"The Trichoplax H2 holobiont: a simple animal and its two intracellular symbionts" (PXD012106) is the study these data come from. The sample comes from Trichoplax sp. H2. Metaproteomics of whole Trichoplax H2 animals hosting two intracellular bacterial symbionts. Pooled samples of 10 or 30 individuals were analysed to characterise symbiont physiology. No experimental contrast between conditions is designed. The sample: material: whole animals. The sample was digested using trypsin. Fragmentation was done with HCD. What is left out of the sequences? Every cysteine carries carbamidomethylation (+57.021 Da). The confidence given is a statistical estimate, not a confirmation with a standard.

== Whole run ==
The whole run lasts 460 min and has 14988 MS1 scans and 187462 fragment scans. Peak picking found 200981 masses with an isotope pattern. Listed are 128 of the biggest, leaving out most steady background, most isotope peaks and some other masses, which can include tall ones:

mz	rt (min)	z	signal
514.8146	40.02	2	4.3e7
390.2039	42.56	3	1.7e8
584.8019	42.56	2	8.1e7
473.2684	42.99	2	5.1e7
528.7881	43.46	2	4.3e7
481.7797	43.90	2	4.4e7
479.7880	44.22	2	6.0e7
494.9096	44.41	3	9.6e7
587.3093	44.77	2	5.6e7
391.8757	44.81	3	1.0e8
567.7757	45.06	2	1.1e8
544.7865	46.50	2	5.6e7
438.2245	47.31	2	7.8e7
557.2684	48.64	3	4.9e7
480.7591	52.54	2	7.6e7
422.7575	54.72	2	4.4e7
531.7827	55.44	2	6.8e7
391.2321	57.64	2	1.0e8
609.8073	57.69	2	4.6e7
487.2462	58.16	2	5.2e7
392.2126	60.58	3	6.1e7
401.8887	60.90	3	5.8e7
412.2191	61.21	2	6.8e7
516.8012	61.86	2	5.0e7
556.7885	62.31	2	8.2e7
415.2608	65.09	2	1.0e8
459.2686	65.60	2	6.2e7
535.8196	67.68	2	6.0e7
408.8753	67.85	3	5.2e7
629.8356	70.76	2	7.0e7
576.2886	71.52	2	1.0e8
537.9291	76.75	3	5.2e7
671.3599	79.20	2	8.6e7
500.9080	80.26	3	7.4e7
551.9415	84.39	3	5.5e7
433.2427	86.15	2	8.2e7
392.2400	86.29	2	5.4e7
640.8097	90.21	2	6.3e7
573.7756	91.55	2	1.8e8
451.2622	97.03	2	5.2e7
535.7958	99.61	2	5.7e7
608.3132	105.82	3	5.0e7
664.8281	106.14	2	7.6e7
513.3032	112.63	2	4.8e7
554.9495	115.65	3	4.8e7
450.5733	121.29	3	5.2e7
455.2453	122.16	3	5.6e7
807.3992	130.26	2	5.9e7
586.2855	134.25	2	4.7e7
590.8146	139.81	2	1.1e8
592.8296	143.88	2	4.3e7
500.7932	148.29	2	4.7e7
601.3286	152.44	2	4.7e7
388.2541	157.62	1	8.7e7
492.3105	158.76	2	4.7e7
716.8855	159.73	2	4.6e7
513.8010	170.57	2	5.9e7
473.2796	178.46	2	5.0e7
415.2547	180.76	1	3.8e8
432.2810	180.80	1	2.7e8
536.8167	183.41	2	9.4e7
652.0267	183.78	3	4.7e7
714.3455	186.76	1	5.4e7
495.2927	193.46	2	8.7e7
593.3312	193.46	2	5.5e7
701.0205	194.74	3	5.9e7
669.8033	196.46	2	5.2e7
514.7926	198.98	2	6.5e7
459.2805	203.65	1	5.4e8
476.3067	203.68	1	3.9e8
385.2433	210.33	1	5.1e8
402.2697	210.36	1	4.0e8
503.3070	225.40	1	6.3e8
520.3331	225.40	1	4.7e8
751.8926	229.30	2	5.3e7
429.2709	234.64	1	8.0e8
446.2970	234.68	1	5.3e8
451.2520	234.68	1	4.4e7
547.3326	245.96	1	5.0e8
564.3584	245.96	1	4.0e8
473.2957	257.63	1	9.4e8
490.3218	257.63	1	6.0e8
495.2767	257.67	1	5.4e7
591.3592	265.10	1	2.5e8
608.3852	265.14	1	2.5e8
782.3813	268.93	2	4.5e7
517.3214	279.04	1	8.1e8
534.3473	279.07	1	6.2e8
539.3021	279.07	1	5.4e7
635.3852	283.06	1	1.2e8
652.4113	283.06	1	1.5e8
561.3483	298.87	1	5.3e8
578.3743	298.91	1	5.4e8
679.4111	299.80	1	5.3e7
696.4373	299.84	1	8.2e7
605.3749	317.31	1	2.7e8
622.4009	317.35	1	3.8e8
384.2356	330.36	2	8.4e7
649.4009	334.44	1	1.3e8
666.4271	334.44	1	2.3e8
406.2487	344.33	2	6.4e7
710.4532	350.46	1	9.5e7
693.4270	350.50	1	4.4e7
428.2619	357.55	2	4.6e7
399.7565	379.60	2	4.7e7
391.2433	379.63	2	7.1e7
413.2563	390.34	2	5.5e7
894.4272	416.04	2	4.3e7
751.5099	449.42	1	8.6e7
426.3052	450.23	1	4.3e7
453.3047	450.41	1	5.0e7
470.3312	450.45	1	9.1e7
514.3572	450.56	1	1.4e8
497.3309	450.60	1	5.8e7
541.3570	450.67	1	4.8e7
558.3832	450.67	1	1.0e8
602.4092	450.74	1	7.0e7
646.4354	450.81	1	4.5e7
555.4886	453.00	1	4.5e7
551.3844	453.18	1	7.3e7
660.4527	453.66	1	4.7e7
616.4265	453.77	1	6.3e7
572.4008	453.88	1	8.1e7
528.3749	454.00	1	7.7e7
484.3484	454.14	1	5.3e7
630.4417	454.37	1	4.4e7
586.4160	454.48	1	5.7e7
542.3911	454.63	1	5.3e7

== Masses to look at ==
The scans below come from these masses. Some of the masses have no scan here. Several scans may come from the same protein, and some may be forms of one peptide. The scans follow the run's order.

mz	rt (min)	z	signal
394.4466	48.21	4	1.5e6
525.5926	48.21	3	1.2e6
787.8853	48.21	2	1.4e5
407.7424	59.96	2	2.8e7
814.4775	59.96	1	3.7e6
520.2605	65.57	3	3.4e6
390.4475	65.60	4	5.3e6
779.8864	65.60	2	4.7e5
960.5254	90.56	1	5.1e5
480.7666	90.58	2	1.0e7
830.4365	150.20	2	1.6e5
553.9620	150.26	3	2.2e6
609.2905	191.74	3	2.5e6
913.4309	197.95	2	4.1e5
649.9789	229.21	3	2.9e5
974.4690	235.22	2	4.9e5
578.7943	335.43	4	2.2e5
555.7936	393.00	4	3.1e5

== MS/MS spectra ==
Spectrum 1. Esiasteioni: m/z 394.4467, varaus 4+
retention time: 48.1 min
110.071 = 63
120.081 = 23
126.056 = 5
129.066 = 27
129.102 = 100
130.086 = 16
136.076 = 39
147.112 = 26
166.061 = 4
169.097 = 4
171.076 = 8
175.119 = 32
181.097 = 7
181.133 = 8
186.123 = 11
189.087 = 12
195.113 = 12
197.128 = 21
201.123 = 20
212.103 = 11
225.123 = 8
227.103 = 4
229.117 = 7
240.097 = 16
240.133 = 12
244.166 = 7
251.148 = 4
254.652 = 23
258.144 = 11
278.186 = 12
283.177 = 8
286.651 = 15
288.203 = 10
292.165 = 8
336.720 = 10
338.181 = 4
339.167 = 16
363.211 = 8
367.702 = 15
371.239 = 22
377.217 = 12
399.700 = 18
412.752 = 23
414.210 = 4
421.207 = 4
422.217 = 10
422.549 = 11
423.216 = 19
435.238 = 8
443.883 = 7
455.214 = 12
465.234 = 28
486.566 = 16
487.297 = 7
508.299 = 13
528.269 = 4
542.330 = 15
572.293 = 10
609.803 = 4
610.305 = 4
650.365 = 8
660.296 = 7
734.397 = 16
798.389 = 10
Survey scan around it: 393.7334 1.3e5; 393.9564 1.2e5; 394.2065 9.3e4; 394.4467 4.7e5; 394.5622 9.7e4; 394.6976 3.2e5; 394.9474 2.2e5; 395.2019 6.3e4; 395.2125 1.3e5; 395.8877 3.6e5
Putative peptide: VEQYKEPEHM(+15.99)LR (almost certain)
From: HP domain-containing protein (TRIADDRAFT_54421, B3RRZ6, Trichoplax adhaerens)
Annotation:
- imm. H, 110.071
- imm. Y, 136.076
- y(1), 175.119
- a(2), 201.123
- b(2), 229.117
- y(4)-CH4SO++, 254.652
- y(4)++, 286.651
- y(2), 288.203
- b(3)-H2O, 339.167
- y(6)-CH4SO++, 367.702
- y(3)-CH4SO, 371.239
- y(6)++, 399.700
- YKE internal, 421.207
- y(3), 435.238
- y(7)-H2O++, 455.214
- y(4)-CH4SO, 508.299
- y(8)++, 528.269
- y(4), 572.293
- y(9)++, 609.803
- y(9)++ isotope, 610.305
- y(6)-CH4SO, 734.397
- y(6), 798.389

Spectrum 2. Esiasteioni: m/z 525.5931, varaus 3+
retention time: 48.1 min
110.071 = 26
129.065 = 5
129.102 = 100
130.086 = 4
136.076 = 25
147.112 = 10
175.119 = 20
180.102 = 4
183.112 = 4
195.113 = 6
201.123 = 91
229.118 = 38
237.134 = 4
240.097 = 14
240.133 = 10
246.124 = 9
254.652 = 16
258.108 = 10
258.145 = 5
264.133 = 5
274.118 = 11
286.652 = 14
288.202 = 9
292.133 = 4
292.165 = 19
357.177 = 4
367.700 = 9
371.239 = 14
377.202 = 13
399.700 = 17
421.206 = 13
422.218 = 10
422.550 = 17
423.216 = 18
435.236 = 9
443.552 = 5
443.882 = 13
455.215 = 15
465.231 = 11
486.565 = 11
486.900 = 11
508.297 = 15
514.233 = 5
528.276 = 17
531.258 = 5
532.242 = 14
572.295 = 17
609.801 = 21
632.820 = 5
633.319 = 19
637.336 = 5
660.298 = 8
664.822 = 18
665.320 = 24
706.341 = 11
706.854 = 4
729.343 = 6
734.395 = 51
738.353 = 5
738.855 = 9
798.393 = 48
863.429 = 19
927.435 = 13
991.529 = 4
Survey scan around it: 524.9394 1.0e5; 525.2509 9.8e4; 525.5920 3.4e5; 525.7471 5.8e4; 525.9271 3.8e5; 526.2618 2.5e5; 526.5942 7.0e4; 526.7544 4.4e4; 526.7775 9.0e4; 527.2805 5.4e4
Same neutral mass as scan 1, at another charge and at about the same time. The peaks in common include that scan's y(2), y(3), y(4), y(4)++, y(6), y(6)++, y(8)++ and y(9)++.
Putative peptide: VEQYKEPEHM(+15.99)LR (almost certain)
From: HP domain-containing protein (TRIADDRAFT_54421, B3RRZ6, Trichoplax adhaerens)
Annotation:
- imm. H, 110.071
- imm. Y, 136.076
- y(1), 175.119
- a(2), 201.123
- b(2), 229.118
- EQ-H2O internal, 240.097
- KE-H2O internal, 240.133
- y(4)-CH4SO++, 254.652
- EQ internal, 258.108
- KE internal, 258.145
- y(4)++, 286.652
- y(2), 288.202
- YK internal, 292.165
- b(3), 357.177
- y(6)-CH4SO++, 367.700
- y(3)-CH4SO, 371.239
- y(6)++, 399.700
- YKE internal, 421.206
- y(3), 435.236
- y(7)-H2O++, 455.215
- y(4)-CH4SO, 508.297
- y(8)++, 528.276
- y(4), 572.295
- y(9)++, 609.801
- y(10)-H2O++, 664.822
- y(10)-NH3++, 665.320
- y(11)-H2O++, 729.343
- y(6)-CH4SO, 734.395
- y(11)++, 738.353
- y(11)++ isotope, 738.855
- y(6), 798.393
- y(7), 927.435
- y(8)-CH4SO, 991.529

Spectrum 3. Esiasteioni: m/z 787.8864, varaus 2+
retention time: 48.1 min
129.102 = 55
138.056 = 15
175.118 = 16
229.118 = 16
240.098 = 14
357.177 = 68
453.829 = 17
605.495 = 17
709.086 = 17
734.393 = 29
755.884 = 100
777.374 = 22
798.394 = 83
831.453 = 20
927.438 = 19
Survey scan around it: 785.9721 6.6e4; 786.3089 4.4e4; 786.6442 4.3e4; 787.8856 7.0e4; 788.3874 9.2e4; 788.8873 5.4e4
Same neutral mass as scan 1, in a different charge state and at about the same time. Recurring here: that scan's b(2), y(1) and y(6).
Putative peptide: VEQYKEPEHM(+15.99)LR (highly likely)
From: HP domain-containing protein (TRIADDRAFT_54421, B3RRZ6, Trichoplax adhaerens)
Annotation:
- y(1), 175.118
- b(2), 229.118
- b(3), 357.177
- y(6)-CH4SO, 734.393
- parent-CH4SO++, 755.884
- b(6), 777.374
- y(6), 798.394
- y(7), 927.438

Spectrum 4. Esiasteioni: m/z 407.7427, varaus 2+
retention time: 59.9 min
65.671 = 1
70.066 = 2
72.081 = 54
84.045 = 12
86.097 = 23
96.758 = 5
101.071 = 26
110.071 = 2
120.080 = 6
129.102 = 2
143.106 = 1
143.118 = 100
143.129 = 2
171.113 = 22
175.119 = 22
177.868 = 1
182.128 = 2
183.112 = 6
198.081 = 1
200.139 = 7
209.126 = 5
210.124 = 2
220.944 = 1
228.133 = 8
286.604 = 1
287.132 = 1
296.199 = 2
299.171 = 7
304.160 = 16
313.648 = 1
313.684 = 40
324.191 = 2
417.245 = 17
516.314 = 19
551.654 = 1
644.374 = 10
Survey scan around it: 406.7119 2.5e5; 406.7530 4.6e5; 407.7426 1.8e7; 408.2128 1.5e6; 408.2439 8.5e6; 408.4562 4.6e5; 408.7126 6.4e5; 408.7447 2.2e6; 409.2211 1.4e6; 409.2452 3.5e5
Putative peptide: AVQVIER (almost certain)
From: HP domain-containing protein (TRIADDRAFT_54421, B3RRZ6, Trichoplax adhaerens)
Annotation:
- imm. V, 72.081
- imm. E-H2O, 84.045
- imm. L/I, 86.097
- imm. Q, 101.071
- a(2), 143.118
- b(2), 171.113
- y(1), 175.119
- VQ-CO internal, 200.139
- VQ internal, 228.133
- y(2)-NH3, 287.132
- b(3), 299.171
- y(2), 304.160
- y(5)-H2O++, 313.684
- y(3), 417.245
- y(4), 516.314
- y(5), 644.374

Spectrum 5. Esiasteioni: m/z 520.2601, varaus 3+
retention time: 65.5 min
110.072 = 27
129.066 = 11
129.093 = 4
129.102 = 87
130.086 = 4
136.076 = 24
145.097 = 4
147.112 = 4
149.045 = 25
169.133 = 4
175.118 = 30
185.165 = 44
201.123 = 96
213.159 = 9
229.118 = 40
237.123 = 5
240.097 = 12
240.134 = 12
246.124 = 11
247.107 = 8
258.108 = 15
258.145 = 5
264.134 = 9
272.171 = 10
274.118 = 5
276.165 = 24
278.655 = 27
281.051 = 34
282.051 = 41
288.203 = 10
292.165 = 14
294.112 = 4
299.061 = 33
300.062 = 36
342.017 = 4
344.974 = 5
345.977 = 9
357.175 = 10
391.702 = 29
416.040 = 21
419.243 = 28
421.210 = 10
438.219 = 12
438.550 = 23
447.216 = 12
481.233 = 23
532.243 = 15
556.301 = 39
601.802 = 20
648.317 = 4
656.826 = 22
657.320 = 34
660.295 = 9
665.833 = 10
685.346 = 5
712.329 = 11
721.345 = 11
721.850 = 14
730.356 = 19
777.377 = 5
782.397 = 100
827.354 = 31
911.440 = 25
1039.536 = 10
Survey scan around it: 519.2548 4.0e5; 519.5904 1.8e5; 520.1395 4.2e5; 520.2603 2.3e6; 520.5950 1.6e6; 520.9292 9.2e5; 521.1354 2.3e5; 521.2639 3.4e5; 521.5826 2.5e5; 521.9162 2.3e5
Relative to scan 2, the neutral mass is about 16.00 Da lighter. Recurring here: scan 2's b(2), b(3), y(1) and y(2). Shifted by that mass, divided by the ion's charge: that scan's y(3) to 419.243, y(4) to 556.301, y(4)++ to 278.655, y(6) to 782.397, y(6)++ to 391.702.
Putative peptide: VEQYKEPEHMLR (almost certain)
From: HP domain-containing protein (TRIADDRAFT_54421, B3RRZ6, Trichoplax adhaerens)
Annotation:
- imm. H, 110.072
- imm. Y, 136.076
- y(1), 175.118
- a(2), 201.123
- b(2), 229.118
- EQ-H2O internal, 240.097
- KE-H2O internal, 240.134
- EQ internal, 258.108
- KE internal, 258.145
- y(4)++, 278.655
- y(2), 288.203
- YK internal, 292.165
- b(3), 357.175
- y(6)++, 391.702
- y(3), 419.243
- YKE internal, 421.210
- y(7)-H2O++, 447.216
- y(4), 556.301
- y(9)++, 601.802
- y(10)-H2O++, 656.826
- y(10)-NH3++, 657.320
- y(10)++, 665.833
- y(5), 685.346
- y(11)-H2O++, 721.345
- y(11)-H2O++ isotope, 721.850
- y(11)++, 730.356
- b(6), 777.377
- y(6), 782.397
- y(7), 911.440
- y(8), 1039.536

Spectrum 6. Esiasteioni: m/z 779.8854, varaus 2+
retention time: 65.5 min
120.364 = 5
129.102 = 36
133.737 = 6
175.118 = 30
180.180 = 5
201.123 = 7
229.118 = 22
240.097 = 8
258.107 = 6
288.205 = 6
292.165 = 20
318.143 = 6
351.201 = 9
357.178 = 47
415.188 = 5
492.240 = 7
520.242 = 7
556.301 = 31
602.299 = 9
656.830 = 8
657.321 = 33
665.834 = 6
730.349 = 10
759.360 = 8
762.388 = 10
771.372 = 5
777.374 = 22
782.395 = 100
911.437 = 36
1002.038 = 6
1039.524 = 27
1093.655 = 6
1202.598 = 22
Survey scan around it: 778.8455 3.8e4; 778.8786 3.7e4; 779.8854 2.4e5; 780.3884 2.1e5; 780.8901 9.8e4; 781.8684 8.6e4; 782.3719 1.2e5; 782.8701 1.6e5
Same neutral mass as scan 5, at another charge and at about the same time. Shared peaks include that scan's y(1), y(2), y(4), y(6), y(7), y(8), y(10)++ and y(11)++.
Putative peptide: VEQYKEPEHMLR (almost certain)
From: HP domain-containing protein (TRIADDRAFT_54421, B3RRZ6, Trichoplax adhaerens)
Annotation:
- y(1), 175.118
- a(2), 201.123
- b(2), 229.118
- EQ-H2O internal, 240.097
- EQ internal, 258.107
- y(2), 288.205
- YK internal, 292.165
- b(3), 357.178
- b(4), 520.242
- y(4), 556.301
- y(10)-H2O++, 656.830
- y(10)-NH3++, 657.321
- y(10)++, 665.834
- y(11)++, 730.349
- b(6)-H2O, 759.360
- parent-NH3++, 771.372
- b(6), 777.374
- y(6), 782.395
- y(7), 911.437
- y(8), 1039.524
- y(9), 1202.598

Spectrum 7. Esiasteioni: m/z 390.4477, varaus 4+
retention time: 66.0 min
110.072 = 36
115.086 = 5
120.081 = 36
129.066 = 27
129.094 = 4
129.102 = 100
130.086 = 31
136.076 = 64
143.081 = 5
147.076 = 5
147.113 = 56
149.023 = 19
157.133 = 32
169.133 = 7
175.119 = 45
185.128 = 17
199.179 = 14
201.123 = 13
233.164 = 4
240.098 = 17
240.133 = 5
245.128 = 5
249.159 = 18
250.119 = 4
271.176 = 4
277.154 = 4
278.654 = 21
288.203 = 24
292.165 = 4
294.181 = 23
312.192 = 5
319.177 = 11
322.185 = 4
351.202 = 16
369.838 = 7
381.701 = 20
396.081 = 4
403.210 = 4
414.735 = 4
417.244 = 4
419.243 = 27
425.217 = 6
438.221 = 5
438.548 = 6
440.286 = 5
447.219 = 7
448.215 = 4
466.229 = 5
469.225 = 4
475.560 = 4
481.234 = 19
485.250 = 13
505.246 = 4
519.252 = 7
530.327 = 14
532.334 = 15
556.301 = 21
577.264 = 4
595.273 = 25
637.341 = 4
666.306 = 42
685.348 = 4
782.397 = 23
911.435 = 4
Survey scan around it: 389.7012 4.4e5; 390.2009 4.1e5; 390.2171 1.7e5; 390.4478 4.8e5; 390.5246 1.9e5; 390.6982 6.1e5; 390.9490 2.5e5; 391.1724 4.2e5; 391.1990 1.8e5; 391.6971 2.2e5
The same neutral mass as scan 5, in a different charge state. Shared peaks include that scan's y(1), y(2), y(3), y(4), y(4)++, y(5), y(6) and y(7).
Putative peptide: VEQYKEPEHMLR (almost certain)
From: HP domain-containing protein (TRIADDRAFT_54421, B3RRZ6, Trichoplax adhaerens)
Annotation:
- imm. H, 110.072
- imm. Y, 136.076
- y(1), 175.119
- a(2), 201.123
- y(2)-NH3, 271.176
- y(4)++, 278.654
- y(2), 288.203
- y(3), 419.243
- y(7)-H2O++, 447.219
- y(4), 556.301
- y(5), 685.348
- y(6), 782.397
- y(7), 911.435

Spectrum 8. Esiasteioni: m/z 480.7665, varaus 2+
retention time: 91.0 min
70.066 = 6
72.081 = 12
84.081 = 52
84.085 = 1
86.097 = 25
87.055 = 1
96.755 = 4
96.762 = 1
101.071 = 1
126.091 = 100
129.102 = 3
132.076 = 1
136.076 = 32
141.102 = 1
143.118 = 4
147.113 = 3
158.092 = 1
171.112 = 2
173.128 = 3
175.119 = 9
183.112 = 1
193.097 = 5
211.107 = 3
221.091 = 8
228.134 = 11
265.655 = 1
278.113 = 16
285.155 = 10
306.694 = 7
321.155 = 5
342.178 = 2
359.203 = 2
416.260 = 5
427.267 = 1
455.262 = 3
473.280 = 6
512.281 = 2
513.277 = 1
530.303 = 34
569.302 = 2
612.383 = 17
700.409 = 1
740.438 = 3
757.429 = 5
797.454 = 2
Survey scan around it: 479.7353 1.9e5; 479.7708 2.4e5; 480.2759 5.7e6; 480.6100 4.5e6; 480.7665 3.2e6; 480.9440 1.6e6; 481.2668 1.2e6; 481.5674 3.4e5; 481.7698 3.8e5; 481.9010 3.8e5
Putative peptide: YGGAPVQIR (almost certain)
From: HP domain-containing protein (TRIADDRAFT_54421, B3RRZ6, Trichoplax adhaerens)
Annotation:
- imm. P, 70.066
- imm. V, 72.081
- imm. L/I, 86.097
- imm. Q, 101.071
- imm. Y, 136.076
- y(1)-NH3, 158.092
- y(1), 175.119
- a(2), 193.097
- b(2), 221.091
- b(3), 278.113
- y(5)++, 306.694
- y(3), 416.260
- y(5), 612.383
- y(7), 740.438
- y(8), 797.454

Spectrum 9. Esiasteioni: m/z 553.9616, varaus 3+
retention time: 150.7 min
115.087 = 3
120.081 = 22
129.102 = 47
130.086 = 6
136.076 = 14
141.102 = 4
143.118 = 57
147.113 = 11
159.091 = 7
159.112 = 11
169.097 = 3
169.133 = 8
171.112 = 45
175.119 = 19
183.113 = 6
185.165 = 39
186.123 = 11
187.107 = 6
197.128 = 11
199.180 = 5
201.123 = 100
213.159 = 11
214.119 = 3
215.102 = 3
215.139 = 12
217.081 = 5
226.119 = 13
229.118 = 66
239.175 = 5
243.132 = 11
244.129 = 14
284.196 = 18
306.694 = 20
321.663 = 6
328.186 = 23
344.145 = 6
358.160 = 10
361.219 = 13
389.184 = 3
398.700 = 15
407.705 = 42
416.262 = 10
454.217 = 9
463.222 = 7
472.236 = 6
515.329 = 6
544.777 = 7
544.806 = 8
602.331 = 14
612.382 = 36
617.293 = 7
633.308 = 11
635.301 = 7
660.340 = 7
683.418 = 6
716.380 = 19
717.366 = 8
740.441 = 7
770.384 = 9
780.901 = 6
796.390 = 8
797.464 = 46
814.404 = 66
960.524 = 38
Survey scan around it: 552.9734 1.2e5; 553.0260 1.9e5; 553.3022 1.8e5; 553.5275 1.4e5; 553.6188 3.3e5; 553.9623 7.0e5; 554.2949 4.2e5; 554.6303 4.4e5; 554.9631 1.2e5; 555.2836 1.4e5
Relative to scan 8, the neutral mass is about 699.34 Da heavier. Shared peaks include that scan's y(1), y(3), y(5), y(5)++, y(7) and y(8).
Putative peptide: VELDDKYGGAPVQIR (almost certain)
From: HP domain-containing protein (TRIADDRAFT_54421, B3RRZ6, Trichoplax adhaerens)
Annotation:
- imm. Y, 136.076
- y(1), 175.119
- a(2), 201.123
- GAP internal, 226.119
- b(2), 229.118
- y(5)++, 306.694
- LDD internal, 344.145
- ELD internal, 358.160
- y(3), 416.262
- LDDK internal, 472.236
- y(4), 515.329
- y(11)++, 602.331
- y(5), 612.382
- y(6), 683.418
- y(13)++, 716.380
- y(7), 740.441
- y(14)++, 780.901
- y(8), 797.464
- y(9), 960.524

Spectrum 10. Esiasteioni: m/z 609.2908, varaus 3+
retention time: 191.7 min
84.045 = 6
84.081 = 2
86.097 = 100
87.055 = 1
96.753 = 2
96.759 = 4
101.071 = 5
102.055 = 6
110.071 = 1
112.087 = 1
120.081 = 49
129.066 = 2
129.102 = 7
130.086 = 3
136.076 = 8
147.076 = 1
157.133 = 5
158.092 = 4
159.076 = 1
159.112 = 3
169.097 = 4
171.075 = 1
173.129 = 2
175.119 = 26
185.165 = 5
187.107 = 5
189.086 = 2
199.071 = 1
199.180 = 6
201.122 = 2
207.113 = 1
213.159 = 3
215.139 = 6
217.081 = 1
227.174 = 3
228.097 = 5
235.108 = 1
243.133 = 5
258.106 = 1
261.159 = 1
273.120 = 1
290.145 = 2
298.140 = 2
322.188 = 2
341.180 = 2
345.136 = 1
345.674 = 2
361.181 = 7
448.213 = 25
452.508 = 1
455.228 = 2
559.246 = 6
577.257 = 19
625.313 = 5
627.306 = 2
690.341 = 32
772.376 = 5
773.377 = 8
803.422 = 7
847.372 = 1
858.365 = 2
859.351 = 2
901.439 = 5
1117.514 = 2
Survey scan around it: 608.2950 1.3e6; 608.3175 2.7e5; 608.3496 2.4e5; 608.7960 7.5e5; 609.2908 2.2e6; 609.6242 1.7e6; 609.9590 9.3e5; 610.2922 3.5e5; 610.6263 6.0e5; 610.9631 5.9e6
Putative peptide: ASSLNSNDSFILESADR (almost certain)
From: HP domain-containing protein (TRIADDRAFT_54421, B3RRZ6, Trichoplax adhaerens)
Annotation:
- imm. E-H2O, 84.045
- imm. L/I, 86.097
- imm. N, 87.055
- imm. E, 102.055
- imm. R-NH3, 112.087
- imm. F, 120.081
- y(1)-NH3, 158.092
- b(2), 159.076
- SL-CO internal, 173.129
- y(1), 175.119
- ES-CO internal, 189.086
- ES-H2O internal, 199.071
- IL-CO internal, 199.180
- SL internal, 201.122
- SF-CO internal, 207.113
- LE-CO internal, 215.139
- ES internal, 217.081
- IL internal, 227.174
- b(3)-H2O, 228.097
- SF internal, 235.108
- LE internal, 243.133
- FI internal, 261.159
- y(2)-NH3, 273.120
- y(2), 290.145
- b(4)-H2O, 341.180
- y(6)++, 345.674
- y(3), 361.181
- y(4), 448.213
- b(5)-H2O, 455.228
- y(5)-H2O, 559.246
- y(5), 577.257
- y(6), 690.341
- y(7), 803.422

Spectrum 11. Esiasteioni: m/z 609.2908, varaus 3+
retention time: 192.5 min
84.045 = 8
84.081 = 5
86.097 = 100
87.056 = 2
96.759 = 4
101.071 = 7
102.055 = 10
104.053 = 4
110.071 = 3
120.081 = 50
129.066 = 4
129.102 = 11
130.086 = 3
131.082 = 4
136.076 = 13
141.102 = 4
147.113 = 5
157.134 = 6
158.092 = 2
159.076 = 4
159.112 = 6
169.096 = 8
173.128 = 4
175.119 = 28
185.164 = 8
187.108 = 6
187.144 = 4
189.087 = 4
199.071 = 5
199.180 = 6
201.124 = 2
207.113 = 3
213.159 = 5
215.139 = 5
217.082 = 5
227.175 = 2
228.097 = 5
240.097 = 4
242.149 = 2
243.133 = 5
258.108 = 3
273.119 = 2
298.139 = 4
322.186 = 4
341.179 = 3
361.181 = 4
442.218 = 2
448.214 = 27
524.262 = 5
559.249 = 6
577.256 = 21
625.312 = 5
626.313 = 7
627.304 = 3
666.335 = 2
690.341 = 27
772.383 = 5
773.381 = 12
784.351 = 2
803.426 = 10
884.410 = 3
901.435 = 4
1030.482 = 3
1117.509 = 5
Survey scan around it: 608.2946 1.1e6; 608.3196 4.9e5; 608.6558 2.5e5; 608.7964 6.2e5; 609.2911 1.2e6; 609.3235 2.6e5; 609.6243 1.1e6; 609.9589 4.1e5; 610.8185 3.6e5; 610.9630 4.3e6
Same precursor as scan 10. The peaks in common include that scan's b(2), y(1), y(3), y(4), y(5), y(6) and y(7).
Putative peptide: ASSLNSNDSFILESADR (highly likely)
From: HP domain-containing protein (TRIADDRAFT_54421, B3RRZ6, Trichoplax adhaerens)
Annotation:
- imm. E-H2O, 84.045
- imm. L/I, 86.097
- imm. N, 87.056
- imm. E, 102.055
- imm. F, 120.081
- a(2), 131.082
- y(1)-NH3, 158.092
- b(2), 159.076
- SL-CO internal, 173.128
- y(1), 175.119
- ES-CO internal, 189.087
- ES-H2O internal, 199.071
- IL-CO internal, 199.180
- SL internal, 201.124
- LE-CO internal, 215.139
- ES internal, 217.082
- IL internal, 227.175
- b(3)-H2O, 228.097
- LE internal, 243.133
- y(2)-NH3, 273.119
- b(4)-H2O, 341.179
- y(3), 361.181
- y(4), 448.214
- y(5)-H2O, 559.249
- y(5), 577.256
- y(6), 690.341
- y(7), 803.426

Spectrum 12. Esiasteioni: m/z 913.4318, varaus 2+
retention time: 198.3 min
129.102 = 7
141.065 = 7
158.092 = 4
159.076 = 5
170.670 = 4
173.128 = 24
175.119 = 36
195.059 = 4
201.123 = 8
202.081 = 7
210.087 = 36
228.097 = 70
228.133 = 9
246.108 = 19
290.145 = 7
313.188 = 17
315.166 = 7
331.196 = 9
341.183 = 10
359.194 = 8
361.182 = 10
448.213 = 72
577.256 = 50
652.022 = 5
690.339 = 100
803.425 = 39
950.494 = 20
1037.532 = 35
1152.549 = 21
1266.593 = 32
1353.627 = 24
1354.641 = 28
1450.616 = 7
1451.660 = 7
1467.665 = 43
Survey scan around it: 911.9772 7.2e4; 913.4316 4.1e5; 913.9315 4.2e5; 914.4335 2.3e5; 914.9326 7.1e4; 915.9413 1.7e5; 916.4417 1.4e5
Same neutral mass as scan 10, at another charge, but 7 min later. Recurring here: scan 10's b(2), y(1), y(2), y(3), y(4), y(5), y(6) and y(7).
Putative peptide: ASSLNSNDSFILESADR (almost certain)
From: HP domain-containing protein (TRIADDRAFT_54421, B3RRZ6, Trichoplax adhaerens)
Annotation:
- b(2)-H2O, 141.065
- y(1)-NH3, 158.092
- b(2), 159.076
- SL-CO internal, 173.128
- y(1), 175.119
- SL internal, 201.123
- NS internal, 202.081
- b(3)-H2O, 228.097
- LN internal, 228.133
- b(3), 246.108
- y(2), 290.145
- SLN internal, 315.166
- a(4), 331.196
- b(4)-H2O, 341.183
- b(4), 359.194
- y(3), 361.182
- y(4), 448.213
- y(5), 577.256
- y(6), 690.339
- y(7), 803.425
- y(8), 950.494
- y(9), 1037.532
- y(10), 1152.549
- y(11), 1266.593
- y(12), 1353.627
- y(12) isotope, 1354.641
- y(13), 1467.665

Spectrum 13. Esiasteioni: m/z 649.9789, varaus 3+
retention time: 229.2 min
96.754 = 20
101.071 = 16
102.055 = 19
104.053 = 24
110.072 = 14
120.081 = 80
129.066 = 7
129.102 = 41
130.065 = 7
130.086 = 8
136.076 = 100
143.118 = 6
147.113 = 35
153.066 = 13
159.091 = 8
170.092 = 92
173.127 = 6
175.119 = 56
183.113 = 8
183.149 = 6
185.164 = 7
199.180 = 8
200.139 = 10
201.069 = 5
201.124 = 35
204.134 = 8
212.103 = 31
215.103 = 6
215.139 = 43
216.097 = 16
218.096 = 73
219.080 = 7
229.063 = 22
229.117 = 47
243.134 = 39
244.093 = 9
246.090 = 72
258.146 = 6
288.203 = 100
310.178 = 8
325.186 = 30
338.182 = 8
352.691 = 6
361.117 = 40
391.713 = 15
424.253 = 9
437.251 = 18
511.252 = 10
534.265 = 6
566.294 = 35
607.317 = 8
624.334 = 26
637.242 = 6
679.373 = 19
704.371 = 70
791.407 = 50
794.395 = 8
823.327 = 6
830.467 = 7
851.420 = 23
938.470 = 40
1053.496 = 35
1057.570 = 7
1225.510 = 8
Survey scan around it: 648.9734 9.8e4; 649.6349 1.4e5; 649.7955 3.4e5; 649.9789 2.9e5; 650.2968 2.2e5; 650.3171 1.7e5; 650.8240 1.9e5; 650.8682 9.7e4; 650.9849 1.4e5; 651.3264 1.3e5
Putative peptide: VEAPNLVDDGSGDIEVYR (almost certain)
From: HP domain-containing protein (TRIADDRAFT_54421, B3RRZ6, Trichoplax adhaerens)
Annotation:
- imm. E, 102.055
- imm. Y, 136.076
- y(1), 175.119
- a(2), 201.124
- b(2), 229.117
- PNL internal, 325.186
- y(2), 338.182
- PNLV internal, 424.253
- y(3), 437.251
- b(5), 511.252
- y(4), 566.294
- b(6)-NH3, 607.317
- b(6), 624.334
- y(5), 679.373
- y(6), 794.395
- y(7), 851.420
- y(8), 938.470
- y(11), 1225.510
Another precursor seems to contribute: NMDFSPGFDIR, 2+, precursor 649.80. Ions: b(2) 246.090, y(2) 288.203, b(3) 361.117, y(6) 704.371, y(7) 791.407, y(9) 1053.496

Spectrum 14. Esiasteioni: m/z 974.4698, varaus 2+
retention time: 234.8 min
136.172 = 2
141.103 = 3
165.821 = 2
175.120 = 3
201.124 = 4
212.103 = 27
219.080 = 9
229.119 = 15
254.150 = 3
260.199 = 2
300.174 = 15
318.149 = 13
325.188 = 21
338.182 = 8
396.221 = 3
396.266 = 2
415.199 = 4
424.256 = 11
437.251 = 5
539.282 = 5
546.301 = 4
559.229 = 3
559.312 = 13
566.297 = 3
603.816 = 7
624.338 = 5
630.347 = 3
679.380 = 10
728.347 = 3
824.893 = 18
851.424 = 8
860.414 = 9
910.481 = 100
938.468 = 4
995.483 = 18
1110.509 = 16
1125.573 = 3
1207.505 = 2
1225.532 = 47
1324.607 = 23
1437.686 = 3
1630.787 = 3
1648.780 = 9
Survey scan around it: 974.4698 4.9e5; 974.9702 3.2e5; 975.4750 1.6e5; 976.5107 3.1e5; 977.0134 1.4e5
Same neutral mass as scan 13, at another charge, but 6 min later. Recurring here: scan 13's y(1), y(2), y(3), y(4), y(5), y(7), y(8) and y(11).
Putative peptide: VEAPNLVDDGSGDIEVYR (almost certain)
From: HP domain-containing protein (TRIADDRAFT_54421, B3RRZ6, Trichoplax adhaerens)
Annotation:
- y(1), 175.120
- a(2), 201.124
- PN internal, 212.103
- b(2), 229.119
- PNL internal, 325.188
- y(2), 338.182
- PNLV internal, 424.256
- y(3), 437.251
- PNLVD internal, 539.282
- y(4), 566.297
- b(6), 624.338
- y(5), 679.380
- y(15)++, 824.893
- y(7), 851.424
- y(16)++, 860.414
- y(8), 938.468
- y(9), 995.483
- y(10), 1110.509
- y(11), 1225.532
- y(12), 1324.607
- y(13), 1437.686
- y(15)-H2O, 1630.787
- y(15), 1648.780

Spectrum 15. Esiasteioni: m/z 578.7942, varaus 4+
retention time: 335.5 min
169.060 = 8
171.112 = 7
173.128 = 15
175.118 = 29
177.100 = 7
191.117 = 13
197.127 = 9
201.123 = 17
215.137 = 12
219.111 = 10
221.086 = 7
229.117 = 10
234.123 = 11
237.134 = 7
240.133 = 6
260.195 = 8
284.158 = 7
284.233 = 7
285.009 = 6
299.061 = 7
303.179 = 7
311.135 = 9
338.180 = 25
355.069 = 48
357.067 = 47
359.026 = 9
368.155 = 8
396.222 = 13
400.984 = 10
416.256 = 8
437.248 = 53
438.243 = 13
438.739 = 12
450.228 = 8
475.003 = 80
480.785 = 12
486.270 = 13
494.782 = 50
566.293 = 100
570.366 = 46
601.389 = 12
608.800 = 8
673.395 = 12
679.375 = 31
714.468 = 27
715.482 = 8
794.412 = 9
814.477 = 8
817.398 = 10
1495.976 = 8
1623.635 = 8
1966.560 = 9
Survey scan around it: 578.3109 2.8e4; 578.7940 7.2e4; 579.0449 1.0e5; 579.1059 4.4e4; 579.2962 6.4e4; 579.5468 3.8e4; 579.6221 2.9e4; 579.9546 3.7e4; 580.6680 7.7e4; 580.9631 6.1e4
Compared with scan 14, this peptide measures about 364.22 Da heavier. Shared peaks include scan 14's y(1), y(2), y(3), y(4) and y(5).
Putative peptide: HVKVEAPNLVDDGSGDIEVYR (highly likely)
From: HP domain-containing protein (TRIADDRAFT_54421, B3RRZ6, Trichoplax adhaerens)
Annotation:
- y(1), 175.118
- b(2), 237.134
- y(2), 338.180
- APNL internal, 396.222
- y(3), 437.248
- b(8)++, 438.243
- b(9)-NH3++, 486.270
- b(9)++, 494.782
- y(4), 566.293
- y(5), 679.375
- y(6), 794.412
- b(16)++, 817.398

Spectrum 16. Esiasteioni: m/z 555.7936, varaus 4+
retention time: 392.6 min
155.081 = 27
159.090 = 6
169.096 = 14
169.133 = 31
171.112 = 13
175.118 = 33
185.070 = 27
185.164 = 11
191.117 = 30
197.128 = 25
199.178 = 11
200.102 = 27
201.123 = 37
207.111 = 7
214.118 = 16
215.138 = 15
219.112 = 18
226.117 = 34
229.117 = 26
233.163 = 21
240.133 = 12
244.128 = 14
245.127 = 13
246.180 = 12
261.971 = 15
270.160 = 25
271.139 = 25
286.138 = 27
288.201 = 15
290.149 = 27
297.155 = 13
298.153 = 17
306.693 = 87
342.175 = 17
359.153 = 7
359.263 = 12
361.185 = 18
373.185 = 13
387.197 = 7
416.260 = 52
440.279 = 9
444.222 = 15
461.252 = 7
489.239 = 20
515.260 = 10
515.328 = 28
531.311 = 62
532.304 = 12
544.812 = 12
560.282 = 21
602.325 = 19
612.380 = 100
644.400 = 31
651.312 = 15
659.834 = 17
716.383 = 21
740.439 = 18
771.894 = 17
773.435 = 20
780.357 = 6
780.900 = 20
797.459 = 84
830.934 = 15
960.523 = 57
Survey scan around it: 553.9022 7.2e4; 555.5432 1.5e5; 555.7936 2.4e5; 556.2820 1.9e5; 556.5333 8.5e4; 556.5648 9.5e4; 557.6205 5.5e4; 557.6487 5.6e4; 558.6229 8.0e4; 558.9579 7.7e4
Putative peptide: GAAAAFAVELDDKYGGAPVQIR via the M+1 peak (almost certain)
From: HP domain-containing protein (TRIADDRAFT_54421, B3RRZ6, Trichoplax adhaerens)
Annotation:
- AP internal, 169.096
- PV-CO internal, 169.133
- AV internal, 171.112
- y(1), 175.118
- AF-CO internal, 191.117
- PV internal, 197.128
- b(3), 200.102
- VE-CO internal, 201.123
- AAA internal, 214.118
- AF internal, 219.112
- GAP internal, 226.117
- VE internal, 229.117
- DK internal, 244.128
- b(4), 271.139
- y(2), 288.201
- AAF internal, 290.149
- y(5)++, 306.693
- b(5), 342.175
- DDK internal, 359.153
- AAAF internal, 361.185
- y(3), 416.260
- a(6), 461.252
- b(6), 489.239
- y(4), 515.328
- y(10)++, 544.812
- b(7), 560.282
- y(11)++, 602.325
- y(5), 612.380
- y(12)++, 659.834
- y(13)++, 716.383
- y(7), 740.439
- y(14)-H2O++, 771.894
- y(14)++, 780.900
- y(8), 797.459
- y(9), 960.523

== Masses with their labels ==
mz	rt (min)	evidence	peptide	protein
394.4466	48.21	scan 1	VEQYKEPEHM(+15.99)LR	HP domain-containing protein (B3RRZ6)
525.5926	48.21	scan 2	VEQYKEPEHM(+15.99)LR	HP domain-containing protein (B3RRZ6)
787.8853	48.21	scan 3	VEQYKEPEHM(+15.99)LR	HP domain-containing protein (B3RRZ6)
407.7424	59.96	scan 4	AVQVIER	HP domain-containing protein (B3RRZ6)
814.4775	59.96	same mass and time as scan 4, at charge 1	AVQVIER	HP domain-containing protein (B3RRZ6)
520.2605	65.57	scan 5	VEQYKEPEHMLR	HP domain-containing protein (B3RRZ6)
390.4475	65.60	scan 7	VEQYKEPEHMLR	HP domain-containing protein (B3RRZ6)
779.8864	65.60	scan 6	VEQYKEPEHMLR	HP domain-containing protein (B3RRZ6)
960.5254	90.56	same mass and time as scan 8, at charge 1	YGGAPVQIR	HP domain-containing protein (B3RRZ6)
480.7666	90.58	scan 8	YGGAPVQIR	HP domain-containing protein (B3RRZ6)
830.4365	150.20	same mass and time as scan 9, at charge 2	VELDDKYGGAPVQIR	HP domain-containing protein (B3RRZ6)
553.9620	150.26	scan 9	VELDDKYGGAPVQIR	HP domain-containing protein (B3RRZ6)
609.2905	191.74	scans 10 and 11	ASSLNSNDSFILESADR	HP domain-containing protein (B3RRZ6)
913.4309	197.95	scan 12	ASSLNSNDSFILESADR	HP domain-containing protein (B3RRZ6)
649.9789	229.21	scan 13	VEAPNLVDDGSGDIEVYR	HP domain-containing protein (B3RRZ6)
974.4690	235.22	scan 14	VEAPNLVDDGSGDIEVYR	HP domain-containing protein (B3RRZ6)
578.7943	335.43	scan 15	HVKVEAPNLVDDGSGDIEVYR	HP domain-containing protein (B3RRZ6)
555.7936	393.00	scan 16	GAAAAFAVELDDKYGGAPVQIR via the M+1 peak	HP domain-containing protein (B3RRZ6)

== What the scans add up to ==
- Scans 1, 2, 3, 4, 5, 6, 7, 8, 9, 10, 11, 12, 13, 14, 15 and 16: 8 peptides of HP domain-containing protein (TRIADDRAFT_54421, B3RRZ6, Trichoplax adhaerens). These scans cover residues 401-421, 474-507 and 552-575 of its 834 residues.